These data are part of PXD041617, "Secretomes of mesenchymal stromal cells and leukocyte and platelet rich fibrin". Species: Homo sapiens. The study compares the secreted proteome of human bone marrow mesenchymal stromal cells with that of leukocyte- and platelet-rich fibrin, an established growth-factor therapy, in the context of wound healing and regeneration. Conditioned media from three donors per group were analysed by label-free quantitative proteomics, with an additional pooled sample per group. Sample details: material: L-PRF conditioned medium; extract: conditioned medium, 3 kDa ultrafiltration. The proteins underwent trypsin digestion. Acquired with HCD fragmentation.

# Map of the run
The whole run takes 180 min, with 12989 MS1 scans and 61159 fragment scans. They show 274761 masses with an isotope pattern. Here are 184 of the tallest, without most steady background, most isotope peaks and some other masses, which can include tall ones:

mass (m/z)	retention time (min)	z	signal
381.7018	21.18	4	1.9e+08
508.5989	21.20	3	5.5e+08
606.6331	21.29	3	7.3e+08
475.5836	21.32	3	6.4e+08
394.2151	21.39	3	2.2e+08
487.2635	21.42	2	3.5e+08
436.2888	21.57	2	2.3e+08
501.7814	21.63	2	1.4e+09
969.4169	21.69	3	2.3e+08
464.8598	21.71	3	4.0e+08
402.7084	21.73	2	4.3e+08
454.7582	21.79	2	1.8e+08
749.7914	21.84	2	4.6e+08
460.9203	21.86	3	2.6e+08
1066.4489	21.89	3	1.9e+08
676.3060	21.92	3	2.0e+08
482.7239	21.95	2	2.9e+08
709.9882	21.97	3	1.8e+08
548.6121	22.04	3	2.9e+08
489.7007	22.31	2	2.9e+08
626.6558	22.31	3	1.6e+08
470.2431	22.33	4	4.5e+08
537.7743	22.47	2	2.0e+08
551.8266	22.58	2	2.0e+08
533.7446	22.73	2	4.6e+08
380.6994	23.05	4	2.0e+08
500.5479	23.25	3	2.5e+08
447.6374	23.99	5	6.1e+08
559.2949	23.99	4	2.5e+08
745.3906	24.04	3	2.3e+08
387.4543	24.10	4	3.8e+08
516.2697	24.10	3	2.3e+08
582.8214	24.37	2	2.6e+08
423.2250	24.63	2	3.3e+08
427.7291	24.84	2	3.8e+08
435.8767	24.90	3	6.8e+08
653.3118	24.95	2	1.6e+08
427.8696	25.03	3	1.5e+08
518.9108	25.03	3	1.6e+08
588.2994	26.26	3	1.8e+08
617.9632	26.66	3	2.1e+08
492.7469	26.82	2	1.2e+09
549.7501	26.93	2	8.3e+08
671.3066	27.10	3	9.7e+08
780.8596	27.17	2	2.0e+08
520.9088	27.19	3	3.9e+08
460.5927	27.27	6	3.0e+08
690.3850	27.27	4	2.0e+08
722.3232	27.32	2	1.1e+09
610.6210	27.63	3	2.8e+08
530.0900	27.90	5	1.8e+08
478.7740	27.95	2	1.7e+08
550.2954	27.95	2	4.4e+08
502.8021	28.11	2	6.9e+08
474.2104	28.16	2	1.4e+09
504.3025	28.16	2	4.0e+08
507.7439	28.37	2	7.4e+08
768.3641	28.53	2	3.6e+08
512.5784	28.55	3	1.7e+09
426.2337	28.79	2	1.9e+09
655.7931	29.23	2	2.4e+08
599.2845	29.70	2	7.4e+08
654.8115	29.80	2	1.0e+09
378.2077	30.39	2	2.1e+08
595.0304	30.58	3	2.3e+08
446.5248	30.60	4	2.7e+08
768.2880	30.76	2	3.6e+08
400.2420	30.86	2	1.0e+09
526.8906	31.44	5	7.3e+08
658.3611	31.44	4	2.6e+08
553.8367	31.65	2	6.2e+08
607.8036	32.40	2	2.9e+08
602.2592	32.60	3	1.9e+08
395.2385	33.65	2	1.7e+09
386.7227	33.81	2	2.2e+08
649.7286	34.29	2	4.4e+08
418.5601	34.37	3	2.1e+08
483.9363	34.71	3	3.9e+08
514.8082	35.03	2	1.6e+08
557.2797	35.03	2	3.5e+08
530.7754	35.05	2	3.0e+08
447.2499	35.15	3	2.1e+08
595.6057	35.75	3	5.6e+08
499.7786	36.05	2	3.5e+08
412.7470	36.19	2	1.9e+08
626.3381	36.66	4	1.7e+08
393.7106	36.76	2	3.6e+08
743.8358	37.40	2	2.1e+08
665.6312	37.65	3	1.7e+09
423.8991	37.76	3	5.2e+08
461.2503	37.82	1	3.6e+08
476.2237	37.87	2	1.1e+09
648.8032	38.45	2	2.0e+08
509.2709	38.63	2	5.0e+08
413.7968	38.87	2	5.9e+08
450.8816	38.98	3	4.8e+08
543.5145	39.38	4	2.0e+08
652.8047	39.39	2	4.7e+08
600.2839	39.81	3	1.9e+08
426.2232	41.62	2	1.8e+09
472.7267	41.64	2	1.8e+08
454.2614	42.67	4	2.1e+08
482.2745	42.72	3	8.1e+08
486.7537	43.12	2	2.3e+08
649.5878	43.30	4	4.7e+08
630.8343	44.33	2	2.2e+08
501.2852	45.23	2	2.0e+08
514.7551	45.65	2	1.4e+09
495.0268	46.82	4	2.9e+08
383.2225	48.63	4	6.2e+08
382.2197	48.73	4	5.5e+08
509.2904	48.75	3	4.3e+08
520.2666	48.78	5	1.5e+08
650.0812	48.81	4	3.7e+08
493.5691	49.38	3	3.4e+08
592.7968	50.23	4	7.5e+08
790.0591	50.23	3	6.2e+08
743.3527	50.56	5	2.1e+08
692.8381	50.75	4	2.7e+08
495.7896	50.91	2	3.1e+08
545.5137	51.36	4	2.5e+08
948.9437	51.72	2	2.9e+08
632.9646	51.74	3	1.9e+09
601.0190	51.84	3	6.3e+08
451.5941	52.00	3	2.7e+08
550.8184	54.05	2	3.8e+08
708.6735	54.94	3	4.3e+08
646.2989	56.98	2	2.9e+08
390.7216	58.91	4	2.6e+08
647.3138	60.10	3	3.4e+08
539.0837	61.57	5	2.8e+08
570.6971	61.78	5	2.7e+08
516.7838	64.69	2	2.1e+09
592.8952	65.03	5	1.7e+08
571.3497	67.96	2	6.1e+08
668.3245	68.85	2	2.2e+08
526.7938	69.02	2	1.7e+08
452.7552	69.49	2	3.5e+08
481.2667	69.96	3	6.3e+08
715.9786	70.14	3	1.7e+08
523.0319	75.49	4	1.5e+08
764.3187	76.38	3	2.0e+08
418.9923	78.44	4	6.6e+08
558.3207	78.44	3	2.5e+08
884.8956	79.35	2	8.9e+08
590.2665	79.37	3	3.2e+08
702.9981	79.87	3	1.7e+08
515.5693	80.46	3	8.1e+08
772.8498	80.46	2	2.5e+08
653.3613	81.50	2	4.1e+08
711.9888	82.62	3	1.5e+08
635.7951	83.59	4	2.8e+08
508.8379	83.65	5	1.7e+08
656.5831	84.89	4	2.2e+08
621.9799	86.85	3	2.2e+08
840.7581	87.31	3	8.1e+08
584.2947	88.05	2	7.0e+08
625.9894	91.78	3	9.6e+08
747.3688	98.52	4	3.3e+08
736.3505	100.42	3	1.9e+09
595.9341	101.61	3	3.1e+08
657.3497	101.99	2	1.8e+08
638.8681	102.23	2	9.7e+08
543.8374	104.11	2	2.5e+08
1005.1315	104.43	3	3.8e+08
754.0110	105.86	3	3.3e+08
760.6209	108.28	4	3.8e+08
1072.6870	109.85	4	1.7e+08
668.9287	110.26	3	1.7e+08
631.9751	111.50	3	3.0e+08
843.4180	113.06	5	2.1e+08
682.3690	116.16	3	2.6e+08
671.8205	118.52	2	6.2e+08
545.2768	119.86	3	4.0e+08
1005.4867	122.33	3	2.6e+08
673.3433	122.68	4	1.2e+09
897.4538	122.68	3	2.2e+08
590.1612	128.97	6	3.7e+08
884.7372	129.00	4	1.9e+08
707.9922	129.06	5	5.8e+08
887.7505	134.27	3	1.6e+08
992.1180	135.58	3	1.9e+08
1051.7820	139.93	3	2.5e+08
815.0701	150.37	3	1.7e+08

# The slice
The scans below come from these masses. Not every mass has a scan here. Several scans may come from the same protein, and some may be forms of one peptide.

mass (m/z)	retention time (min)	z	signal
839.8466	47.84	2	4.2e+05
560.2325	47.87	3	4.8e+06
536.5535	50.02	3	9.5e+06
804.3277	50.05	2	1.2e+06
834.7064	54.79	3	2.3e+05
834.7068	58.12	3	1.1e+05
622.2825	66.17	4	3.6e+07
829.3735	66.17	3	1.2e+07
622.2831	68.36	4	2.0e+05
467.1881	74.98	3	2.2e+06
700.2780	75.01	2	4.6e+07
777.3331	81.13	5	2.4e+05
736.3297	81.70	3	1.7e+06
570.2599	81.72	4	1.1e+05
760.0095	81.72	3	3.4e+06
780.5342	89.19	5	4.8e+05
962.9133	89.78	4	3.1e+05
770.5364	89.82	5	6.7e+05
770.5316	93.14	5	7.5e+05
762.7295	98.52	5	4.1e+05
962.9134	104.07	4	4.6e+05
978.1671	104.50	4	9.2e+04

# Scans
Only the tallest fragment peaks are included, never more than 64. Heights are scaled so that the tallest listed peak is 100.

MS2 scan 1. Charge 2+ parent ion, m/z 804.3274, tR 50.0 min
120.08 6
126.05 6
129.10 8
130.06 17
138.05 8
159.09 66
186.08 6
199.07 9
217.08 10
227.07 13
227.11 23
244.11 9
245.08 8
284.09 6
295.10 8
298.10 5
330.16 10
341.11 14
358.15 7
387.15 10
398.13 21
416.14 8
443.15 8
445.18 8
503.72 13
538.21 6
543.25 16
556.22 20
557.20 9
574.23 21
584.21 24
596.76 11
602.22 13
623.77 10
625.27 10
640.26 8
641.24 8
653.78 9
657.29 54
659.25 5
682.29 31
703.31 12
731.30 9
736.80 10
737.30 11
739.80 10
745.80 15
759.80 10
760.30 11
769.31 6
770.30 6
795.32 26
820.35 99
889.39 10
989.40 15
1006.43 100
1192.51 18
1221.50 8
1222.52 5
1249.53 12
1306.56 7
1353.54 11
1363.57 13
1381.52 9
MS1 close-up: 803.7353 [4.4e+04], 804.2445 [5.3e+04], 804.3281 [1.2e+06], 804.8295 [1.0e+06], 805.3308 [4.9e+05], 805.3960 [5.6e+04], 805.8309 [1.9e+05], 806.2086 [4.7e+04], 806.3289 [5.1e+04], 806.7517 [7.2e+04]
Leading candidate: EDGGGWWYNRC(cam)HA
Confidence: high
Protein: Fibrinogen beta chain (FGB, P02675)
What each peak is:
mz,ion
159.09,immonium W
217.08,a2
227.07,b2-H2O
227.11,y2
244.11,GW internal
245.08,b2
284.09,b3-H2O
298.10,C(cam)H internal
341.11,b4-H2O
358.15,GGGW internal
387.15,y3
398.13,b5-H2O
416.14,b5
503.72,y7++
543.25,y4
574.23,a6
584.21,b6-H2O
596.76,y8++
602.22,b6
625.27,y9++
640.26,y5-NH3
653.78,y10++
657.29,y5
682.29,y11++
739.80,y12++
759.80,b12++
760.30,b12++ 13C
795.32,parent-H2O++
820.35,y6
989.40,y7-NH3
1006.43,y7
1192.51,y8
1221.50,b10
1249.53,y9
1306.56,y10
1363.57,y11

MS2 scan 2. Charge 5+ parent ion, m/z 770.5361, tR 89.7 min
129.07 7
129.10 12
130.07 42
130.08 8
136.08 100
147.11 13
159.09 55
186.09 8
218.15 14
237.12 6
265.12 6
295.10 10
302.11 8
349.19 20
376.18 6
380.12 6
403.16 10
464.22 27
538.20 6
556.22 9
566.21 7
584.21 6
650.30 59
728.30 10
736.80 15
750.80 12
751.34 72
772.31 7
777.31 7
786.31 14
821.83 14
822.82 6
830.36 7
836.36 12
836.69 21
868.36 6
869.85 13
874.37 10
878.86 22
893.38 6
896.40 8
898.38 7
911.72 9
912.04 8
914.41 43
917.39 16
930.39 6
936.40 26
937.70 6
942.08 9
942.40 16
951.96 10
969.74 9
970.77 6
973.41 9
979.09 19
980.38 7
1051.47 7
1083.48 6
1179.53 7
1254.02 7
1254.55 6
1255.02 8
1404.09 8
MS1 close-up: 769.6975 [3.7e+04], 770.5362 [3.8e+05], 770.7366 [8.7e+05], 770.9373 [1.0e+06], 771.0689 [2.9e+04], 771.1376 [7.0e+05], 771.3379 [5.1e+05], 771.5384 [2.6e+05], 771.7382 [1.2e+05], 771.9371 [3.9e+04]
Leading candidate: (pyro)-EDGGGWWYNRC(cam)HAANPNGRYYWGGQYTWDMAK
Confidence: medium
Protein: Fibrinogen beta chain (FGB, P02675), if the peptide is right
What each peak is:
mz,ion
129.10,y1-H2O
130.08,y1-NH3
136.08,immonium Y
147.11,y1
159.09,immonium W
186.09,AN internal
218.15,y2
237.12,YT-CO internal
265.12,YT internal
302.11,WD internal
349.19,y3
376.18,y6++
380.12,b5-H2O
403.16,TWD internal
464.22,y4
556.22,a6
584.21,b6
650.30,y5
750.80,b12++
751.34,y6
777.31,b13-H2O++
786.31,b13++
821.83,b14++
836.36,b21+++
836.69,b21+++ 13C
869.85,b15-H2O++
878.86,b15++
896.40,y7-H2O
898.38,b22+++
914.41,y7
917.39,b23+++
936.40,b24+++
979.09,b25+++
1254.02,b21++
1404.09,b24++

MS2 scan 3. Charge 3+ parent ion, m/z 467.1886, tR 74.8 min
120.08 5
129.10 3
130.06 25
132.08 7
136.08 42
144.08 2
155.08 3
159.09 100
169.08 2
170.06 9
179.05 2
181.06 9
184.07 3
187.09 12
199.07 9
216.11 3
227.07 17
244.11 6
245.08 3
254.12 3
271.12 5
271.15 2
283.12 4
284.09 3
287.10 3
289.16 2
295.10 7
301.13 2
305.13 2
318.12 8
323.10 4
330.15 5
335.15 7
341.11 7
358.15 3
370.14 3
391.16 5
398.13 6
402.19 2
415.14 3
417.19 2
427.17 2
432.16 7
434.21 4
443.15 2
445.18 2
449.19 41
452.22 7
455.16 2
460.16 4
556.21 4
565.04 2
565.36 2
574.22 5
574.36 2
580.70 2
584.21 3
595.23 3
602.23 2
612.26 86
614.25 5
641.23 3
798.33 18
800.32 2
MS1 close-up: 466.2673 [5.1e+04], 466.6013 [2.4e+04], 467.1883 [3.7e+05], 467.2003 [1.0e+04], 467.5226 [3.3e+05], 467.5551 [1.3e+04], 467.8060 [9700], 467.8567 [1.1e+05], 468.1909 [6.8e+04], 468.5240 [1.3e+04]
Relative to scan 1, this peptide measures about 208.10 Da lighter. Recurring here: that scan's b2 and b6. Moved by the same mass: that scan's y3 to 179.05 (y1 here), y4 to 335.15 (y2 here), y5 to 449.19 (y3 here), y6 to 612.26 (y4 here), y7 to 798.33 (y5 here).
Leading candidate: EDGGGWWYNRC(cam)
Confidence: high
Protein: Fibrinogen beta chain (FGB, P02675)
What each peak is:
mz,ion
136.08,immonium Y
159.09,immonium W
179.05,y1
216.11,GW-CO internal
227.07,b2-H2O
244.11,GW internal
245.08,b2
284.09,b3-H2O
287.10,DGGG internal
301.13,GGW internal
318.12,y2-NH3
335.15,y2
341.11,b4-H2O
358.15,GGGW internal
391.16,y5-NH3++
398.13,b5-H2O
432.16,y3-NH3
434.21,YNR internal
449.19,y3
584.21,b6-H2O
595.23,y4-NH3
602.23,b6
612.26,y4
798.33,y5

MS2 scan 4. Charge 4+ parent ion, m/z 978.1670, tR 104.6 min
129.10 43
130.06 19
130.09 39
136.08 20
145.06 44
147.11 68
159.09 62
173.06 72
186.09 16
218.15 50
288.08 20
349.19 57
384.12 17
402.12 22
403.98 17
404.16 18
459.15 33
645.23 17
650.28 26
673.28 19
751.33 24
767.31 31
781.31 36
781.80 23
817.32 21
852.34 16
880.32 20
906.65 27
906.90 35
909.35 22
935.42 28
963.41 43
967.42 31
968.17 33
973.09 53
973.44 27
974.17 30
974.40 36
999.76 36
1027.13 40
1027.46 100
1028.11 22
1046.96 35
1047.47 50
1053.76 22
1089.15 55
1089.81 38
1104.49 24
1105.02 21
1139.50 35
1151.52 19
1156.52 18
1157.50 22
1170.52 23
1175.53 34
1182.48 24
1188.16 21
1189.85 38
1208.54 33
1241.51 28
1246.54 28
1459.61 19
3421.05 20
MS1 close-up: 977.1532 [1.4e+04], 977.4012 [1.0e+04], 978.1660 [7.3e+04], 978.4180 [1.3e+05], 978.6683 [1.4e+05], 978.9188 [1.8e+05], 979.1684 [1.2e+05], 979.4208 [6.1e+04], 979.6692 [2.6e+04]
Leading candidate: (carb)-EDGGGWWYNRC(cam)HAANPNGRYYWGGQYTWDMAK
Confidence: low
Protein: Fibrinogen beta chain (FGB, P02675), if the peptide is right
What each peak is:
mz,ion
129.10,y1-H2O
130.09,y1-NH3
136.08,immonium Y
145.06,a1
147.11,y1
159.09,immonium W
173.06,b1
186.09,AN internal
218.15,y2
288.08,b2
349.19,y3
384.12,b4-H2O
402.12,b4
459.15,b5
645.23,b6
751.33,y6
781.31,b12++
852.34,b14++
909.35,b15++
1027.13,y25+++
1027.46,y25+++ 13C
1046.96,y17++
1047.47,y17++ 13C
1053.76,b26+++
1089.15,y26+++
1139.50,y19++
1156.52,y10
1246.54,y31+++

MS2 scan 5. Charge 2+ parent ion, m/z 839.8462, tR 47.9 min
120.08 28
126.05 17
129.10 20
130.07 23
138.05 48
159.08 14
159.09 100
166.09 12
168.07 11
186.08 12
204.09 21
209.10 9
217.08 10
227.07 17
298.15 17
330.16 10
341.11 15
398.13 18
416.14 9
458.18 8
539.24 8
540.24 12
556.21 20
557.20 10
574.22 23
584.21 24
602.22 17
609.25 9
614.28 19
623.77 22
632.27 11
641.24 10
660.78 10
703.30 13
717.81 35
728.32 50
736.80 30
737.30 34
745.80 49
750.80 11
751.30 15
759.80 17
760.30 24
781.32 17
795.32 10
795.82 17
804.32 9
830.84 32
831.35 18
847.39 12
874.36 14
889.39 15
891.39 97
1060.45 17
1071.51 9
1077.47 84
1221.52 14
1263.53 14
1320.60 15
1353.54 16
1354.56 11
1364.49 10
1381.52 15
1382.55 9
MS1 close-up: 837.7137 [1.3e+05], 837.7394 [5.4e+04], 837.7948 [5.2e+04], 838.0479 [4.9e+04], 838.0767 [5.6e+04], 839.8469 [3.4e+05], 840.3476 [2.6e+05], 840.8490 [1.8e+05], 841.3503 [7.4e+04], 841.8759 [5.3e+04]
Relative to scan 1, this peptide measures about 71.04 Da heavier. The peaks in common include that scan's b5, b6, b10 and b12++. Shifted by that mass: scan 1's y2 to 298.15 (y3 here), y3 to 458.18 (y4 here), y4 to 614.28 (y5 here), y5 to 728.32 (y6 here), y6 to 891.39 (y7 here).
Leading candidate: EDGGGWWYNRC(cam)HAA
Confidence: high
Protein: Fibrinogen beta chain (FGB, P02675)
What each peak is:
mz,ion
159.09,immonium W
209.10,HA internal
217.08,a2
227.07,b2-H2O
298.15,y3
341.11,b4-H2O
398.13,b5-H2O
416.14,b5
458.18,y4
539.24,y8++
574.22,a6
584.21,b6-H2O
602.22,b6
614.28,y5
623.77,y9-NH3++
632.27,y9++
660.78,y10++
717.81,y12++
728.32,y6
750.80,b12-H2O++
751.30,b12-NH3++
759.80,b12++
760.30,b12++ 13C
795.32,b13++
795.82,b13++ 13C
830.84,parent-H2O++
874.36,y7-NH3
891.39,y7
1060.45,y8-NH3
1077.47,y8
1221.52,b10
1263.53,y9
1353.54,a11
1364.49,b11-NH3
1381.52,b11

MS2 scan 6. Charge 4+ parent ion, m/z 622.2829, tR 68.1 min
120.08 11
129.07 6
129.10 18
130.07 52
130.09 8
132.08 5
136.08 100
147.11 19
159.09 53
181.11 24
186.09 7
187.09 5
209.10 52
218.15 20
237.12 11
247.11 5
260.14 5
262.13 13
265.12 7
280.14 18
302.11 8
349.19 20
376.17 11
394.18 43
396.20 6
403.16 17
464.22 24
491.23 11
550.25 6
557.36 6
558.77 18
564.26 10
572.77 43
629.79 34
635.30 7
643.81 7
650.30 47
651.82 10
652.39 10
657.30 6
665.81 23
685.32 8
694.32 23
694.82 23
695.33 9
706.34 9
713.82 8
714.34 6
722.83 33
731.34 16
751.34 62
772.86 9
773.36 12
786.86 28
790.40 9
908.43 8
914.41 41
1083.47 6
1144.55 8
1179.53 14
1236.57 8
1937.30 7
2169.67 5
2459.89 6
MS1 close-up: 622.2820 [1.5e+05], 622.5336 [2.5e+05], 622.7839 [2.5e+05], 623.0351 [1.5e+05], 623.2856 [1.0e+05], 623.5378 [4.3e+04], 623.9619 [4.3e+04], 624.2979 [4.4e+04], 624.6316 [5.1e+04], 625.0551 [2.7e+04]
Leading candidate: HAANPNGRYYWGGQYTWDMAK
Confidence: high
Protein: Fibrinogen beta chain (FGB, P02675)
What each peak is:
mz,ion
129.10,y1-H2O
130.09,y1-NH3
136.08,immonium Y
147.11,y1
159.09,immonium W
181.11,a2
186.09,AN internal
209.10,b2
218.15,y2
237.12,YT-CO internal
247.11,YT-H2O internal
262.13,b3-H2O
265.12,YT internal
280.14,b3
302.11,WD internal
349.19,y3
376.17,y6++
394.18,b4
403.16,TWD internal
464.22,y4
491.23,b5
550.25,y9++
564.26,b10-NH3++
572.77,b10++
650.30,y5
657.30,b11-NH3++
665.81,b11++
685.32,b12-H2O++
694.32,b12++
694.82,b12++ 13C
713.82,b13-H2O++
722.83,b13++
751.34,y6
786.86,b14++
914.41,y7

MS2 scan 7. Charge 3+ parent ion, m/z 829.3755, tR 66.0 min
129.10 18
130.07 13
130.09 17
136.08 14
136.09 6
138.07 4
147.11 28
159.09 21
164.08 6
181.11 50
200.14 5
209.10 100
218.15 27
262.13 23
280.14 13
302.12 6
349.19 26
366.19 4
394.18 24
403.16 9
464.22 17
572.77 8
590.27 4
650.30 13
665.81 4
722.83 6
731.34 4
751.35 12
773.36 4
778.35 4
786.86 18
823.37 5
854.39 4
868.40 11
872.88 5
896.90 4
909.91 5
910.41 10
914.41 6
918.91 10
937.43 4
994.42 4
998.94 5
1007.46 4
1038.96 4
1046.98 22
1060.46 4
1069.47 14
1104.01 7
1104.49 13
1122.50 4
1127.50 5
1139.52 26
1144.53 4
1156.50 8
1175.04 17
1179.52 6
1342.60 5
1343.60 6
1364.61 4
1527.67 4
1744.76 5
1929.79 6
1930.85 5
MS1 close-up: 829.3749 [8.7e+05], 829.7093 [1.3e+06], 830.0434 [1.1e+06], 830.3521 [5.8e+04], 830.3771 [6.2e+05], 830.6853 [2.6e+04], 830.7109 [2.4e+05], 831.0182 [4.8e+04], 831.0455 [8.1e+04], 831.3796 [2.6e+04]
The same neutral mass as scan 6, at another charge, but 2 min earlier. Shared peaks include scan 6's b14++, y1, y2, y3, y4, y5, y6 and y7.
Leading candidate: HAANPNGRYYWGGQYTWDMAK
Confidence: high
Protein: Fibrinogen beta chain (FGB, P02675)
What each peak is:
mz,ion
129.10,y1-H2O
130.09,y1-NH3
136.08,immonium Y
147.11,y1
159.09,immonium W
181.11,a2
200.14,y2-H2O
209.10,b2
218.15,y2
262.13,b3-H2O
280.14,b3
302.12,WD internal
349.19,y3
366.19,a4
394.18,b4
403.16,TWD internal
464.22,y4
572.77,b10++
650.30,y5
665.81,b11++
722.83,b13++
751.35,y6
778.35,b14-NH3++
786.86,b14++
823.37,parent-H2O+++
868.40,b15++
909.91,b16-H2O++
910.41,b16-NH3++
914.41,y7
918.91,b16++
1046.98,y17++
1060.46,b18-H2O++
1069.47,b18++
1104.01,y18++
1127.50,b10-NH3
1139.52,y19++
1144.53,b10
1156.50,y10
1175.04,y20++
1342.60,y11
1343.60,y11 13C

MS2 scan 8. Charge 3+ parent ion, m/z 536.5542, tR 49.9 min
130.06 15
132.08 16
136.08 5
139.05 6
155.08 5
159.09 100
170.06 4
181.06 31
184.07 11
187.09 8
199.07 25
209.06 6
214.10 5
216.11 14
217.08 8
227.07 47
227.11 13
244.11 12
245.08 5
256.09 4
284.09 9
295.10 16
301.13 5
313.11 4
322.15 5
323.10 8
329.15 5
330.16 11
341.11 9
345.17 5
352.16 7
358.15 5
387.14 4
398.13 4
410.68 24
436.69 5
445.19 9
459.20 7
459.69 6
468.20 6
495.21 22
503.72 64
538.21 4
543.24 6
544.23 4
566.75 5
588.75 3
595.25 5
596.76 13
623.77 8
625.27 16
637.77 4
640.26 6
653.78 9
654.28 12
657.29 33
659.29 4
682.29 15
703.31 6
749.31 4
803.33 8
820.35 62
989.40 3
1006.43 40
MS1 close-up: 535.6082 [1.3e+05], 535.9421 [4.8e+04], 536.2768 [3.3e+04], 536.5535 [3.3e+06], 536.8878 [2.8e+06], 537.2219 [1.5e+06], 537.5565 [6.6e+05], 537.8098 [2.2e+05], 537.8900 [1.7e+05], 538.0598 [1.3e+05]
Same neutral mass as scan 1, in a different charge state and at about the same time. The peaks in common include that scan's y5, y6, y7, y7++, y8++, y9++, y10++ and y11++.
Leading candidate: EDGGGWWYNRC(cam)HA
Confidence: high
Protein: Fibrinogen beta chain (FGB, P02675)
What each peak is:
mz,ion
136.08,immonium Y
159.09,immonium W
216.11,GW-CO internal
217.08,a2
227.07,b2-H2O
227.11,y2
244.11,GW internal
245.08,b2
284.09,b3-H2O
301.13,GGW internal
329.15,y5++
341.11,b4-H2O
358.15,GGGW internal
387.14,y3
398.13,b5-H2O
410.68,y6++
495.21,y7-NH3++
503.72,y7++
543.24,y4
596.76,y8++
625.27,y9++
640.26,y5-NH3
653.78,y10++
654.28,y10++ 13C
657.29,y5
682.29,y11++
803.33,y6-NH3
820.35,y6
989.40,y7-NH3
1006.43,y7

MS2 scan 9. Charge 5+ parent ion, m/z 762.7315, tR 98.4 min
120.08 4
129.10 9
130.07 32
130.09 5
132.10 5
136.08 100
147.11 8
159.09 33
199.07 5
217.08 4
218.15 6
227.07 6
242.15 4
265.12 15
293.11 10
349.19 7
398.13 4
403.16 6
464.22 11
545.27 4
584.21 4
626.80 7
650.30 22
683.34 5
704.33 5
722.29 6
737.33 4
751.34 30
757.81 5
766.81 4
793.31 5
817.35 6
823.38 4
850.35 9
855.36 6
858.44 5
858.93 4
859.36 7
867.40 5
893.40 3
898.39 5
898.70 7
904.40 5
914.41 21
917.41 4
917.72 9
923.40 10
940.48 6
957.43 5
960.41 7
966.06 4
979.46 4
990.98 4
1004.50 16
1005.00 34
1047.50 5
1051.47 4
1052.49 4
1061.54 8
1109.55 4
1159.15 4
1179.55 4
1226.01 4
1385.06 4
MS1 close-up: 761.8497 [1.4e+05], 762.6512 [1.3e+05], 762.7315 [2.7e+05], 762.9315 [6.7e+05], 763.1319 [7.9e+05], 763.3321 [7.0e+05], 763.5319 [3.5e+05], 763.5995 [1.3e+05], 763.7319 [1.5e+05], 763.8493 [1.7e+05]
Compared with scan 7, the neutral mass is about 1323.52 Da heavier. The peaks in common include scan 7's y1, y2, y3, y4, y5, y6 and y7.
Leading candidate: EDGGGWWYNRCHAANPNGRYYWGGQYTWDMAK
Confidence: fairly high
Protein: Fibrinogen beta chain (FGB, P02675)
What each peak is:
mz,ion
129.10,y1-H2O
130.09,y1-NH3
136.08,immonium Y
147.11,y1
159.09,immonium W
217.08,a2
218.15,y2
227.07,b2-H2O
265.12,YT internal
349.19,y3
398.13,b5-H2O
403.16,TWD internal
464.22,y4
584.21,b6-H2O
650.30,y5
722.29,b12-H2O++
751.34,y6
757.81,b13-H2O++
766.81,b13++
850.35,b15-H2O++
859.36,b15++
914.41,y7
923.40,b24+++
1226.01,b21-NH3++

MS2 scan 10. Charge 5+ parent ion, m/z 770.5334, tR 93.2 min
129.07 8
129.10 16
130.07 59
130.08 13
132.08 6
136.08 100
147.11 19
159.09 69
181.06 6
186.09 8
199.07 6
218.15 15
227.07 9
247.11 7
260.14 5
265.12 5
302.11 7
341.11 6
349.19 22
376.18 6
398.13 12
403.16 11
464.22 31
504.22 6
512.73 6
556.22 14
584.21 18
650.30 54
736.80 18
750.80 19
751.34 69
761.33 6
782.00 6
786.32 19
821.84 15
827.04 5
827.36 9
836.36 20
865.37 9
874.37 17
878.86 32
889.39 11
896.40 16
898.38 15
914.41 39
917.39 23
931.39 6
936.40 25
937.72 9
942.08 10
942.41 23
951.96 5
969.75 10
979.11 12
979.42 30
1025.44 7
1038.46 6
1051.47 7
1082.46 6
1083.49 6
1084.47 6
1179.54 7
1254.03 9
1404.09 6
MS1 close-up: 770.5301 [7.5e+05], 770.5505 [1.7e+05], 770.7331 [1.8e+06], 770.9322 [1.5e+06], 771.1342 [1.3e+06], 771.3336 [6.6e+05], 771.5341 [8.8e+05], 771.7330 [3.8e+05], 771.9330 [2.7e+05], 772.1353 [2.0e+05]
Compared with scan 9, the neutral mass is about 39.01 Da heavier. Shared peaks include that scan's y1, y2, y3, y4, y5, y6 and y7. Moved by the same mass, divided by the ion's charge: scan 9's b13++ to 786.32, b15++ to 878.86, b24+++ to 936.40.
Leading candidate: (pyro)-EDGGGWWYNRC(cam)HAANPNGRYYWGGQYTWDMAK
Confidence: medium
Protein: Fibrinogen beta chain (FGB, P02675), if the peptide is right
What each peak is:
mz,ion
129.10,y1-H2O
130.08,y1-NH3
136.08,immonium Y
147.11,y1
159.09,immonium W
186.09,AN internal
199.07,a2
218.15,y2
227.07,b2
247.11,YT-H2O internal
265.12,YT internal
302.11,WD internal
341.11,b4
349.19,y3
376.18,y6++
398.13,b5
403.16,TWD internal
464.22,y4
512.73,y8-H2O++
556.22,a6
584.21,b6
650.30,y5
750.80,b12++
751.34,y6
782.00,b20+++
786.32,b13++
821.84,b14++
836.36,b21+++
878.86,b15++
896.40,y7-H2O
898.38,b22+++
914.41,y7
917.39,b23+++
936.40,b24+++
1025.44,y8-NH3
1038.46,y17-NH3++
1082.46,y9-NH3
1254.03,b21++
1404.09,b24++

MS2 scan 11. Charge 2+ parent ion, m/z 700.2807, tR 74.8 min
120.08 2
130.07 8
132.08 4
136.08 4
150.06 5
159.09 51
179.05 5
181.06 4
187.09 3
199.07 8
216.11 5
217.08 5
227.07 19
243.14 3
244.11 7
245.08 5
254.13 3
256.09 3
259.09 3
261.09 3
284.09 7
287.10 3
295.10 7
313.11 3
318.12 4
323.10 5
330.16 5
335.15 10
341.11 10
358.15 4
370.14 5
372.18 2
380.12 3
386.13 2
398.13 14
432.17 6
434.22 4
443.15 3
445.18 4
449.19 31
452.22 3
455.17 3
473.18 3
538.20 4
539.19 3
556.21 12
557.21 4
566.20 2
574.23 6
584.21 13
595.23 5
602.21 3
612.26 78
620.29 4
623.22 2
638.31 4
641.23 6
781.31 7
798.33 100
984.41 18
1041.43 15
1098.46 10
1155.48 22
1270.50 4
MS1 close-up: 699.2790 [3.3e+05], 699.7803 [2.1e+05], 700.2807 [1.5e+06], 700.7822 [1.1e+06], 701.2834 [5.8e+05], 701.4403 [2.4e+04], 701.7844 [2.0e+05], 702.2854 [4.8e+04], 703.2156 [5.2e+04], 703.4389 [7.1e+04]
The same neutral mass as scan 3, in a different charge state and at about the same time. Shared peaks include scan 3's b2, y1, y2, y3, y4 and y5.
Leading candidate: EDGGGWWYNRC(cam)
Confidence: high
Protein: Fibrinogen beta chain (FGB, P02675)
What each peak is:
mz,ion
136.08,immonium Y
159.09,immonium W
179.05,y1
216.11,GW-CO internal
217.08,a2
227.07,b2-H2O
244.11,GW internal
245.08,b2
284.09,b3-H2O
287.10,DGGG internal
318.12,y2-NH3
335.15,y2
341.11,b4-H2O
358.15,GGGW internal
398.13,b5-H2O
432.17,y3-NH3
434.22,YNR internal
449.19,y3
584.21,b6-H2O
595.23,y4-NH3
612.26,y4
620.29,WYNR internal
781.31,y5-NH3
798.33,y5
984.41,y6
1041.43,y7
1098.46,y8
1155.48,y9
1270.50,y10

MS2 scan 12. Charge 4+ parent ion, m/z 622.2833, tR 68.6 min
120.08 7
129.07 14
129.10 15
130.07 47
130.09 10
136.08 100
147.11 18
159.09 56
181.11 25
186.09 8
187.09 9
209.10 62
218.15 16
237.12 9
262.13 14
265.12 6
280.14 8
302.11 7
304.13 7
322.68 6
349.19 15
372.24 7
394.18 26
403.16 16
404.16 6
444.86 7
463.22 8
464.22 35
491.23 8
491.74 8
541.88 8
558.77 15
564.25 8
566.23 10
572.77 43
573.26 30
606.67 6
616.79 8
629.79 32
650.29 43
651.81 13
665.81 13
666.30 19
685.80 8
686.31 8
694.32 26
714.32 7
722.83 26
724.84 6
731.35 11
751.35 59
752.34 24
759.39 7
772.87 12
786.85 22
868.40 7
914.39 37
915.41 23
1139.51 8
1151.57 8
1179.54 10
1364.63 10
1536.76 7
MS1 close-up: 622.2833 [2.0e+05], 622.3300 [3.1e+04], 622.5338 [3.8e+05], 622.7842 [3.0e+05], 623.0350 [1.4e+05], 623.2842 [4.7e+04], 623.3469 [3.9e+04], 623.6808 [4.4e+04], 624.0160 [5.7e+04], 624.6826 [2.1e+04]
The same neutral mass as scan 7, at another charge, but 3 min later. The peaks in common include that scan's y1, y2, y3, y4, y5, y6, y7 and y19++.
Leading candidate: HAANPNGRYYWGGQYTWDMAK
Confidence: high
Protein: Fibrinogen beta chain (FGB, P02675)
What each peak is:
mz,ion
129.10,y1-H2O
130.09,y1-NH3
136.08,immonium Y
147.11,y1
159.09,immonium W
181.11,a2
186.09,AN internal
209.10,b2
218.15,y2
237.12,YT-CO internal
262.13,b3-H2O
265.12,YT internal
280.14,b3
302.11,WD internal
349.19,y3
394.18,b4
403.16,TWD internal
463.22,b12+++
464.22,y4
491.23,b5
564.25,b10-NH3++
566.23,YTWD internal
572.77,b10++
650.29,y5
665.81,b11++
666.30,b11++ 13C
685.80,b12-NH3++
694.32,b12++
714.32,b13-NH3++
722.83,b13++
751.35,y6
786.85,b14++
868.40,b15++
914.39,y7
1139.51,y19++

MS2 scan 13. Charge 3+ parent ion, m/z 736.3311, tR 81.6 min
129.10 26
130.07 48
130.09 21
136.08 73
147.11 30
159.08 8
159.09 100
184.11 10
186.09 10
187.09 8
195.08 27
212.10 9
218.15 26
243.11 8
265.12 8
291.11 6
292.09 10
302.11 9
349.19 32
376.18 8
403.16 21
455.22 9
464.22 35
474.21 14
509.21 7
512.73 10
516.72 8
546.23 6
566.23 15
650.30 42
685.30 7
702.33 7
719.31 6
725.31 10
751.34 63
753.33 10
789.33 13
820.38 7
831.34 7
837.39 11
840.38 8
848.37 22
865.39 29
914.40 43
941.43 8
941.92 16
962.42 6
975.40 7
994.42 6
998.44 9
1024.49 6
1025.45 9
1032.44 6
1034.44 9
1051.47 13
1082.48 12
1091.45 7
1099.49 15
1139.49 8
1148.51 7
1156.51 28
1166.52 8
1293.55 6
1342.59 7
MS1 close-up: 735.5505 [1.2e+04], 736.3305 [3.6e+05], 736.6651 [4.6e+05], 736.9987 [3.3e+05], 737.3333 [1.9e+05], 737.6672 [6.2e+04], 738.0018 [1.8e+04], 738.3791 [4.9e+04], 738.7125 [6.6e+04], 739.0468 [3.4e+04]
Relative to scan 6, this peptide measures about 279.13 Da lighter. Recurring here: that scan's y1, y2, y3, y4, y5, y6, y6++ and y7. Shifted by that mass: that scan's b5 to 212.10 (b2 here).
Leading candidate: NPNGRYYWGGQYTWDMAK
Confidence: high
Protein: Fibrinogen beta chain (FGB, P02675)
What each peak is:
mz,ion
129.10,y1-H2O
130.09,y1-NH3
136.08,immonium Y
147.11,y1
159.09,immonium W
184.11,a2
186.09,GQ internal
195.08,b2-NH3
212.10,b2
218.15,y2
243.11,GGQ internal
265.12,YT internal
302.11,WD internal
349.19,y3
376.18,y6++
403.16,TWD internal
464.22,y4
512.73,y8-H2O++
650.30,y5
685.30,b6-NH3
702.33,b6
751.34,y6
753.33,y12++
848.37,b7-NH3
865.39,b7
914.40,y7
941.43,y15++
998.44,y16++
1025.45,y8-NH3
1034.44,b8-NH3
1051.47,b8
1099.49,y9
1139.49,y10-NH3
1148.51,b10-NH3
1156.51,y10
1342.59,y11

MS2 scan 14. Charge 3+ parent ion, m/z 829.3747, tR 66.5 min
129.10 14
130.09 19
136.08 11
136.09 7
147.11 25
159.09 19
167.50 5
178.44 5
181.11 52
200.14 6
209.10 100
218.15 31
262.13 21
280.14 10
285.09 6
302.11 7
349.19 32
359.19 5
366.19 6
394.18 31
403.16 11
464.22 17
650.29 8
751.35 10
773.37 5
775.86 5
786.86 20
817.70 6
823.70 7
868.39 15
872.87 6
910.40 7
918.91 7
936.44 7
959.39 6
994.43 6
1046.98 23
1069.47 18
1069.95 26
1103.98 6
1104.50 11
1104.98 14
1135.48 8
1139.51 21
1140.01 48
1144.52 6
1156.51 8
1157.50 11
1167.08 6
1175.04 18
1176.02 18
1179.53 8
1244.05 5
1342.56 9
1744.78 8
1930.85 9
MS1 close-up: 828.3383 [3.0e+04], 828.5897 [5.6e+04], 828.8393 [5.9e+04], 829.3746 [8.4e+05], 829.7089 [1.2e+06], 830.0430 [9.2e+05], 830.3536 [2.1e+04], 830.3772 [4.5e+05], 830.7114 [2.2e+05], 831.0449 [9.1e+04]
The same neutral mass as scan 6, at another charge, but 2 min earlier. The peaks in common include that scan's b4, b14++, y1, y2, y3, y4, y5 and y6.
Leading candidate: HAANPNGRYYWGGQYTWDMAK
Confidence: high
Protein: Fibrinogen beta chain (FGB, P02675)
What each peak is:
mz,ion
129.10,y1-H2O
130.09,y1-NH3
136.08,immonium Y
147.11,y1
159.09,immonium W
181.11,a2
200.14,y2-H2O
209.10,b2
218.15,y2
262.13,b3-H2O
280.14,b3
349.19,y3
366.19,a4
394.18,b4
403.16,TWD internal
464.22,y4
650.29,y5
751.35,y6
786.86,b14++
823.70,parent-NH3+++
868.39,b15++
910.40,b16-NH3++
918.91,b16++
1046.98,y17++
1069.47,b18++
1103.98,y18++
1139.51,y19++
1140.01,y19++ 13C
1144.52,b10
1156.51,y10
1175.04,y20++

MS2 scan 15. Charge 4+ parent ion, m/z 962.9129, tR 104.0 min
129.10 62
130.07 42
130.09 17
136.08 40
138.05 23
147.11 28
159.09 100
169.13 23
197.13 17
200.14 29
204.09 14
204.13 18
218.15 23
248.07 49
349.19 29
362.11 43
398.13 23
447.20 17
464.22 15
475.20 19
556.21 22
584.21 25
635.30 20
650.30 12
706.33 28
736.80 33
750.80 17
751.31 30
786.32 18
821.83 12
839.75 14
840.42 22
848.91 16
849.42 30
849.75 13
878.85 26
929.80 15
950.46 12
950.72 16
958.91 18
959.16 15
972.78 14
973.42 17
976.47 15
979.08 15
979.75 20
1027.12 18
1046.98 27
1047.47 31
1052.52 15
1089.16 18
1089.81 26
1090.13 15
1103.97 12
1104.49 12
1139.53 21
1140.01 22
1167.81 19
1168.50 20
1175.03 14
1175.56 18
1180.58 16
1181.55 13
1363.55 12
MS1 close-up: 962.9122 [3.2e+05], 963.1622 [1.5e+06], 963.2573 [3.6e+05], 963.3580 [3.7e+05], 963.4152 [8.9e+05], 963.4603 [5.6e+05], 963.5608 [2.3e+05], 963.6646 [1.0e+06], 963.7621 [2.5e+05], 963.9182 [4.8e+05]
Leading candidate: (pyro)-EDGGGWWYNRC(cam)HAANPNGRYYWGGQYTWDMAK
Confidence: very low
Protein: Fibrinogen beta chain (FGB, P02675), if the peptide is right
What each peak is:
mz,ion
129.10,y1-H2O
130.09,y1-NH3
136.08,immonium Y
147.11,y1
159.09,immonium W
200.14,y2-H2O
218.15,y2
349.19,y3
398.13,b5
464.22,y4
584.21,b6
650.30,y5
750.80,b12++
786.32,b13++
821.83,b14++
878.85,b15++
972.78,y24+++
979.08,b25+++
1027.12,y25+++
1046.98,y17++
1139.53,y19++
1175.03,y20++

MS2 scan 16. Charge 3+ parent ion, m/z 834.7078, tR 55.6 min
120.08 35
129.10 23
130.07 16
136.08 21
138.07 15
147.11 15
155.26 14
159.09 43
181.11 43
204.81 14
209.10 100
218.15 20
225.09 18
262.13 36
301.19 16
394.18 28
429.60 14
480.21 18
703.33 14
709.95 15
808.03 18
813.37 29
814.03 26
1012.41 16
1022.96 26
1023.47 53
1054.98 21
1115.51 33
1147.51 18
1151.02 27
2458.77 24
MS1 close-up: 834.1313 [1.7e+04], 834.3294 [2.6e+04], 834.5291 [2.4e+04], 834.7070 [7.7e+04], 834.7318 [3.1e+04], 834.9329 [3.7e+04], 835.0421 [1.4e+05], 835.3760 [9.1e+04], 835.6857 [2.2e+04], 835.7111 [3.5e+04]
Relative to scan 7, this peptide measures about 16.00 Da heavier. Recurring here: that scan's b2, b4, y1 and y2. Shifted by that mass, divided by the ion's charge: scan 7's y4 to 480.21, y17++ to 1054.98, y19++ to 1147.51.
Leading candidate: HAANPNGRYYWGGQYTWDM(ox)AK
Confidence: medium
Protein: Fibrinogen beta chain (FGB, P02675), if the peptide is right
What each peak is:
mz,ion
129.10,y1-H2O
136.08,immonium Y
147.11,y1
159.09,immonium W
181.11,a2
209.10,b2
218.15,y2
262.13,b3-H2O
301.19,y3-CH4SO
394.18,b4
480.21,y4
813.37,parent-CH4SO+++
1022.96,y17-CH4SO++
1054.98,y17++
1115.51,y19-CH4SO++
1147.51,y19++

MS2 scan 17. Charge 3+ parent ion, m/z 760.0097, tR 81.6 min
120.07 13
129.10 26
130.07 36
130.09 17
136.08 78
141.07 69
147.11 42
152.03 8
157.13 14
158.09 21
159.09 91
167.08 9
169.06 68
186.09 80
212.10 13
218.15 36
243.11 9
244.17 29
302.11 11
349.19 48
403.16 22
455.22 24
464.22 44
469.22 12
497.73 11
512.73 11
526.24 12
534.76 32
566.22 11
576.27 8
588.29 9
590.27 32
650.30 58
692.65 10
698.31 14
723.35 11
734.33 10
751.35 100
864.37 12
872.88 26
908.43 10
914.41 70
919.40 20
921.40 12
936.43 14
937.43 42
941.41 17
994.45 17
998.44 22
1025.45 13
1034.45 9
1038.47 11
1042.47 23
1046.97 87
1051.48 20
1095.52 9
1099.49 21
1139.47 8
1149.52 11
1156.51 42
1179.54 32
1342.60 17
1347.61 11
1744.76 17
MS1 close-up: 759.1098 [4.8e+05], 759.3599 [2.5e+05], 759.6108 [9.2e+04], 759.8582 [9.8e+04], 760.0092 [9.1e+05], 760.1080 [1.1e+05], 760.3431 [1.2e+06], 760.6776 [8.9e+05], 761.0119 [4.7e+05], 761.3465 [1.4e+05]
Compared with scan 13, the neutral mass is about 71.04 Da heavier. The two peak together, so the shorter may have broken off the longer in the ion source. The peaks in common include scan 13's y5, y6, y7, y9, y10, y11, y15++ and y16++. Shifted by that mass: scan 13's b7 to 936.43 (b8 here).
Leading candidate: ANPNGRYYWGGQYTWDMAK
Confidence: high
Protein: Fibrinogen beta chain (FGB, P02675)
What each peak is:
mz,ion
129.10,y1-H2O
130.09,y1-NH3
136.08,immonium Y
147.11,y1
158.09,a2
159.09,immonium W
169.06,b2-NH3
186.09,b2
212.10,NP internal
218.15,y2
243.11,GGQ internal
302.11,WD internal
349.19,y3
403.16,TWD internal
464.22,y4
512.73,y8-H2O++
588.29,PNGRY internal
590.27,b10++
650.30,y5
751.35,y6
908.43,a8
914.41,y7
919.40,b8-NH3
936.43,b8
941.41,y15++
998.44,y16++
1025.45,y8-NH3
1038.47,y17-NH3++
1042.47,y8
1046.97,y17++
1099.49,y9
1139.47,y10-NH3
1156.51,y10
1179.54,b10
1342.60,y11

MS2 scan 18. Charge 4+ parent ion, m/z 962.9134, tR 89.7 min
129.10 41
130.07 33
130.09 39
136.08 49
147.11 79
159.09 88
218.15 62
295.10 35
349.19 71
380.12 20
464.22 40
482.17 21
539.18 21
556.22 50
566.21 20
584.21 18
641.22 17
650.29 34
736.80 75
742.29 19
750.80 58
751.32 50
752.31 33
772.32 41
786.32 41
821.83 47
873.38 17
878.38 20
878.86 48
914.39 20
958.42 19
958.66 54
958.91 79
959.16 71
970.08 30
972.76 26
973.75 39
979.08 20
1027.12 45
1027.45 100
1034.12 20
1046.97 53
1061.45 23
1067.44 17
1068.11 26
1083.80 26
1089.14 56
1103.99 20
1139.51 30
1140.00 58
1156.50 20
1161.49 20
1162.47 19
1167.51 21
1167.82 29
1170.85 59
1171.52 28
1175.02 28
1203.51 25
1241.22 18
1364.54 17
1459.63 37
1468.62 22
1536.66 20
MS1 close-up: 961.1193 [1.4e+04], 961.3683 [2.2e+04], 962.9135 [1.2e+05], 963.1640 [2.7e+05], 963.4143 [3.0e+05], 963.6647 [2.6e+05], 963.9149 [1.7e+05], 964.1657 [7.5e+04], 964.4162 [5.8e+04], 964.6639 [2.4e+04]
Leading candidate: (pyro)-EDGGGWWYNRC(cam)HAANPNGRYYWGGQYTWDMAK
Confidence: very low
Protein: Fibrinogen beta chain (FGB, P02675), if the peptide is right
What each peak is:
mz,ion
129.10,y1-H2O
130.09,y1-NH3
136.08,immonium Y
147.11,y1
159.09,immonium W
218.15,y2
349.19,y3
380.12,b5-H2O
464.22,y4
556.22,a6
584.21,b6
650.29,y5
742.29,b12-NH3++
750.80,b12++
786.32,b13++
821.83,b14++
878.86,b15++
914.39,y7
958.42,parent-H2O++++
958.66,parent-NH3++++
958.91,parent-NH3++++ 13C
959.16,parent-NH3++++ 13C2
972.76,y24+++
979.08,b25+++
1027.12,y25+++
1027.45,y25+++ 13C
1046.97,y17++
1089.14,y26+++
1103.99,y18++
1139.51,y19++
1140.00,y19++ 13C
1156.50,y10
1175.02,y20++
1203.51,b10
1459.63,b25-NH3++

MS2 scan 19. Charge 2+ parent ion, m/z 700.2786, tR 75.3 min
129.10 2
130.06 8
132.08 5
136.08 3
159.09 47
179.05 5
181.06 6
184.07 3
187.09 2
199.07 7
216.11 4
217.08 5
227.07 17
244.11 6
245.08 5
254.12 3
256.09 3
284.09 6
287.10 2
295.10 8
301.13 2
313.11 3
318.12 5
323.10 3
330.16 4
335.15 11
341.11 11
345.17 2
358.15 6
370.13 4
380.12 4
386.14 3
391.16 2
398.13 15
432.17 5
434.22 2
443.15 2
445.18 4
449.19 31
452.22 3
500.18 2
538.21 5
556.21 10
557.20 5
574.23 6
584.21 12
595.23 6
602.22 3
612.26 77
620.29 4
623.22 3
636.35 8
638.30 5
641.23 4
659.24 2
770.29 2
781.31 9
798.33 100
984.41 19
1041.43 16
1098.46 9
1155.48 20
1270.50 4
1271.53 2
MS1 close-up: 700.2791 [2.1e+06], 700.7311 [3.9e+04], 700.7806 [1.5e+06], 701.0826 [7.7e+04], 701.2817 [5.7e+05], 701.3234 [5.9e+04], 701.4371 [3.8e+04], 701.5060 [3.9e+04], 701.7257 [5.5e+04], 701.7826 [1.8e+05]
The same neutral mass as scan 3, at another charge and at about the same time. Recurring here: scan 3's b2, b6, y1, y2, y3, y4 and y5.
Leading candidate: EDGGGWWYNRC(cam)
Confidence: high
Protein: Fibrinogen beta chain (FGB, P02675)
What each peak is:
mz,ion
136.08,immonium Y
159.09,immonium W
179.05,y1
216.11,GW-CO internal
217.08,a2
227.07,b2-H2O
244.11,GW internal
245.08,b2
284.09,b3-H2O
287.10,DGGG internal
318.12,y2-NH3
335.15,y2
341.11,b4-H2O
358.15,GGGW internal
391.16,y5-NH3++
398.13,b5-H2O
432.17,y3-NH3
434.22,YNR internal
449.19,y3
574.23,a6
584.21,b6-H2O
595.23,y4-NH3
602.22,b6
612.26,y4
620.29,WYNR internal
770.29,b7-H2O
781.31,y5-NH3
798.33,y5
984.41,y6
1041.43,y7
1098.46,y8
1155.48,y9
1270.50,y10

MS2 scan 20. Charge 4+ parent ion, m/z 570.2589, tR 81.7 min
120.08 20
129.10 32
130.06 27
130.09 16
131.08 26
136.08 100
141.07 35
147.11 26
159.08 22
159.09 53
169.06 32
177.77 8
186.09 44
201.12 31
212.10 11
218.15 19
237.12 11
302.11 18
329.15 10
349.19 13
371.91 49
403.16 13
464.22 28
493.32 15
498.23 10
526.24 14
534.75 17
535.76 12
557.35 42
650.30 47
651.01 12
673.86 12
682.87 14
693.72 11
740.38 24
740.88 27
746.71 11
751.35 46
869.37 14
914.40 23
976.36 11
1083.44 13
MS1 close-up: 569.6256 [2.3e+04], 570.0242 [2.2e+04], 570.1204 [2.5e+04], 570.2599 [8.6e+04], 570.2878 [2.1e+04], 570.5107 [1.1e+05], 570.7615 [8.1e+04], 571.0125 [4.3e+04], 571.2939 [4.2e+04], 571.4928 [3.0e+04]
Same neutral mass as scan 17, in a different charge state and at about the same time. Shared peaks include scan 17's b2, y1, y2, y3, y4, y5, y6 and y7.
Leading candidate: ANPNGRYYWGGQYTWDMAK
Confidence: fairly high
Protein: Fibrinogen beta chain (FGB, P02675)
What each peak is:
mz,ion
129.10,y1-H2O
130.09,y1-NH3
136.08,immonium Y
147.11,y1
159.09,immonium W
169.06,b2-NH3
186.09,b2
201.12,y2-NH3
212.10,NP internal
218.15,y2
349.19,y3
403.16,TWD internal
464.22,y4
650.30,y5
751.35,y6
914.40,y7

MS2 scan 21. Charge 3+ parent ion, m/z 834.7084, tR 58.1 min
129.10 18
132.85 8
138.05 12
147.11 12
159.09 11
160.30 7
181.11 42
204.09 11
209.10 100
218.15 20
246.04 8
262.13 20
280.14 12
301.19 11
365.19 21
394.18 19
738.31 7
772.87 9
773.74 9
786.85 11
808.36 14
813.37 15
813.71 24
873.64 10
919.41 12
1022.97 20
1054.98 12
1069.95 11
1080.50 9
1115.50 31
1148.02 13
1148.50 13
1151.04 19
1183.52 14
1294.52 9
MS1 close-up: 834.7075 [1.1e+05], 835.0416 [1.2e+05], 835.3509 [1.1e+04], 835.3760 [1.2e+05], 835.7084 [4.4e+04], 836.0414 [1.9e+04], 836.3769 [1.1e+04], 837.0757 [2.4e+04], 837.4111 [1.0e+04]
Compared with scan 7, this peptide measures about 16.00 Da heavier. The peaks in common include scan 7's b2, b3, b4, b14++, y1 and y2. Shifted by that mass, divided by the ion's charge: that scan's y3 to 365.19, y17++ to 1054.98.
Leading candidate: HAANPNGRYYWGGQYTWDM(ox)AK
Confidence: fairly high
Protein: Fibrinogen beta chain (FGB, P02675)
What each peak is:
mz,ion
129.10,y1-H2O
147.11,y1
159.09,immonium W
181.11,a2
209.10,b2
218.15,y2
262.13,b3-H2O
280.14,b3
301.19,y3-CH4SO
365.19,y3
394.18,b4
786.85,b14++
813.37,parent-CH4SO+++
813.71,parent-CH4SO+++ 13C
1022.97,y17-CH4SO++
1054.98,y17++
1115.50,y9

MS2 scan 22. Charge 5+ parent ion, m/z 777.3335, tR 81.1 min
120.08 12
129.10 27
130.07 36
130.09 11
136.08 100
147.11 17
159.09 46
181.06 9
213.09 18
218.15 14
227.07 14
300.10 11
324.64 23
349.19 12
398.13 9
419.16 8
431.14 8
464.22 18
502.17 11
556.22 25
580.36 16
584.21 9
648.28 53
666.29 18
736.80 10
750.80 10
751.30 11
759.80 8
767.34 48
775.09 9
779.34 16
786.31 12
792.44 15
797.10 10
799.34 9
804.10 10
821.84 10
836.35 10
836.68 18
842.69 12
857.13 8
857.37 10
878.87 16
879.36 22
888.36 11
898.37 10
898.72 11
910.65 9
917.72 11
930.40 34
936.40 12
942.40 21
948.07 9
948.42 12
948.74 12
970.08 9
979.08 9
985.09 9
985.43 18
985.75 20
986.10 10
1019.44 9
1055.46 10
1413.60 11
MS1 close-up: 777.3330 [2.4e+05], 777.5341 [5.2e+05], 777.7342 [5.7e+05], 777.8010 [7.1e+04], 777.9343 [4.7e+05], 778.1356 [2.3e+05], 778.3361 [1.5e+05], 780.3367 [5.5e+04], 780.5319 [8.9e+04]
Leading candidate: EDGGGWWYNRC(cam)HAANPNGRYYWGGQYTW(ox)DMAK
Confidence: low
Protein: Fibrinogen beta chain (FGB, P02675), if the peptide is right
What each peak is:
mz,ion
129.10,y1-H2O
130.09,y1-NH3
136.08,immonium Y
147.11,y1
159.09,immonium W
218.15,y2
227.07,b2-H2O
324.64,y5-H2O++
349.19,y3
398.13,b5-H2O
419.16,TW(ox)D internal
464.22,y4
584.21,b6-H2O
648.28,y5-H2O
666.29,y5
750.80,b12-H2O++
751.30,b12-NH3++
759.80,b12++
767.34,y6
786.31,b13-H2O++
821.84,b14-H2O++
878.87,b15-H2O++
879.36,b15-NH3++
930.40,y7
936.40,b16++
942.40,b24+++
985.09,b25+++

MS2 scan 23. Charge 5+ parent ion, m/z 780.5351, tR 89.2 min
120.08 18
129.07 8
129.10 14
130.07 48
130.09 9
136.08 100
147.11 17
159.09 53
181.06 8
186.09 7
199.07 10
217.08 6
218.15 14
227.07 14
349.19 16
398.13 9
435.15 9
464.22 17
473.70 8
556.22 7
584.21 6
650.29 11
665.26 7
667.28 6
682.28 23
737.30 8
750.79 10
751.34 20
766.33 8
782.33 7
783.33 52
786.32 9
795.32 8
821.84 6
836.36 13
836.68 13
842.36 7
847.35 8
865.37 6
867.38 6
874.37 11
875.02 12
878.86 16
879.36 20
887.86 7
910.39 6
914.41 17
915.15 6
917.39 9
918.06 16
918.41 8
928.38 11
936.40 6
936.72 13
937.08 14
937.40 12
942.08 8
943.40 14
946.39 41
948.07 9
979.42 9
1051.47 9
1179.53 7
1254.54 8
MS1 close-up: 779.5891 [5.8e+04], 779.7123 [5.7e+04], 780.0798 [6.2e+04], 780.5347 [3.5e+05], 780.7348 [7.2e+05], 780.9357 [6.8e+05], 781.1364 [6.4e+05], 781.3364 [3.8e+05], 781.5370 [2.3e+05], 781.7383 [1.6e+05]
Leading candidate: EDGGGWWYNRC(cam)HAANPNGRYYWGGQYTW(diox)DMAK
Confidence: low
Protein: Fibrinogen beta chain (FGB, P02675), if the peptide is right
What each peak is:
mz,ion
129.10,y1-H2O
130.09,y1-NH3
136.08,immonium Y
147.11,y1
159.09,immonium W
186.09,AN internal
217.08,a2
218.15,y2
227.07,b2-H2O
349.19,y3
398.13,b5-H2O
435.15,TW(diox)D internal
464.22,y4
473.70,y7++
584.21,b6-H2O
665.26,y5-NH3
682.28,y5
750.79,b12-H2O++
783.33,y6
786.32,b13-H2O++
795.32,b13++
821.84,b14-H2O++
842.36,b21+++
878.86,b15-H2O++
879.36,b15-NH3++
887.86,b15++
928.38,y7-H2O
936.40,b16++
946.39,y7

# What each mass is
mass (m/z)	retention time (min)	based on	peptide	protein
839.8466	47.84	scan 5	EDGGGWWYNRC(cam)HAA	FGB
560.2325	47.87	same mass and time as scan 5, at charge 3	EDGGGWWYNRC(cam)HAA	FGB
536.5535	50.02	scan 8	EDGGGWWYNRC(cam)HA	FGB
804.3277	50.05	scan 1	EDGGGWWYNRC(cam)HA	FGB
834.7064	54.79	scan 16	HAANPNGRYYWGGQYTWDM(ox)AK (uncertain)	FGB, if the peptide is right
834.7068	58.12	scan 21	HAANPNGRYYWGGQYTWDM(ox)AK	FGB
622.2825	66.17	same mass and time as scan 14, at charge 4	HAANPNGRYYWGGQYTWDMAK	FGB
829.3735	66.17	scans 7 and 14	HAANPNGRYYWGGQYTWDMAK	FGB
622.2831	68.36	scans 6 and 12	HAANPNGRYYWGGQYTWDMAK	FGB
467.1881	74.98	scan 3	EDGGGWWYNRC(cam)	FGB
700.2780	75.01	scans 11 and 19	EDGGGWWYNRC(cam)	FGB
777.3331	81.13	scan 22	EDGGGWWYNRC(cam)HAANPNGRYYWGGQYTW(ox)DMAK (only a guess)	FGB, if the peptide is right
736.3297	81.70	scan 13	NPNGRYYWGGQYTWDMAK	FGB
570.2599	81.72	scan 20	ANPNGRYYWGGQYTWDMAK	FGB
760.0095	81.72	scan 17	ANPNGRYYWGGQYTWDMAK	FGB
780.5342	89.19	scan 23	EDGGGWWYNRC(cam)HAANPNGRYYWGGQYTW(diox)DMAK (only a guess)	FGB, if the peptide is right
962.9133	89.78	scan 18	(pyro)-EDGGGWWYNRC(cam)HAANPNGRYYWGGQYTWDMAK (only a guess)	FGB, if the peptide is right
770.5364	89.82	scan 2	(pyro)-EDGGGWWYNRC(cam)HAANPNGRYYWGGQYTWDMAK (uncertain)	FGB, if the peptide is right
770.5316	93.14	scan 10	(pyro)-EDGGGWWYNRC(cam)HAANPNGRYYWGGQYTWDMAK (uncertain)	FGB, if the peptide is right
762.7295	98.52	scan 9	EDGGGWWYNRCHAANPNGRYYWGGQYTWDMAK	FGB
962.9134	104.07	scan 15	(pyro)-EDGGGWWYNRC(cam)HAANPNGRYYWGGQYTWDMAK (only a guess)	FGB, if the peptide is right
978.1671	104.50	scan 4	(carb)-EDGGGWWYNRC(cam)HAANPNGRYYWGGQYTWDMAK (only a guess)	FGB, if the peptide is right

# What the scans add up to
- Scans 1, 3, 5, 6, 7, 8, 9, 11, 12, 13, 14, 17, 19, 20 and 21: 7 peptides of Fibrinogen beta chain (FGB, P02675). These scans cover residues 427-458 of its 491 residues. Scans 2, 4, 10, 15, 16, 18, 22 and 23 may belong here too.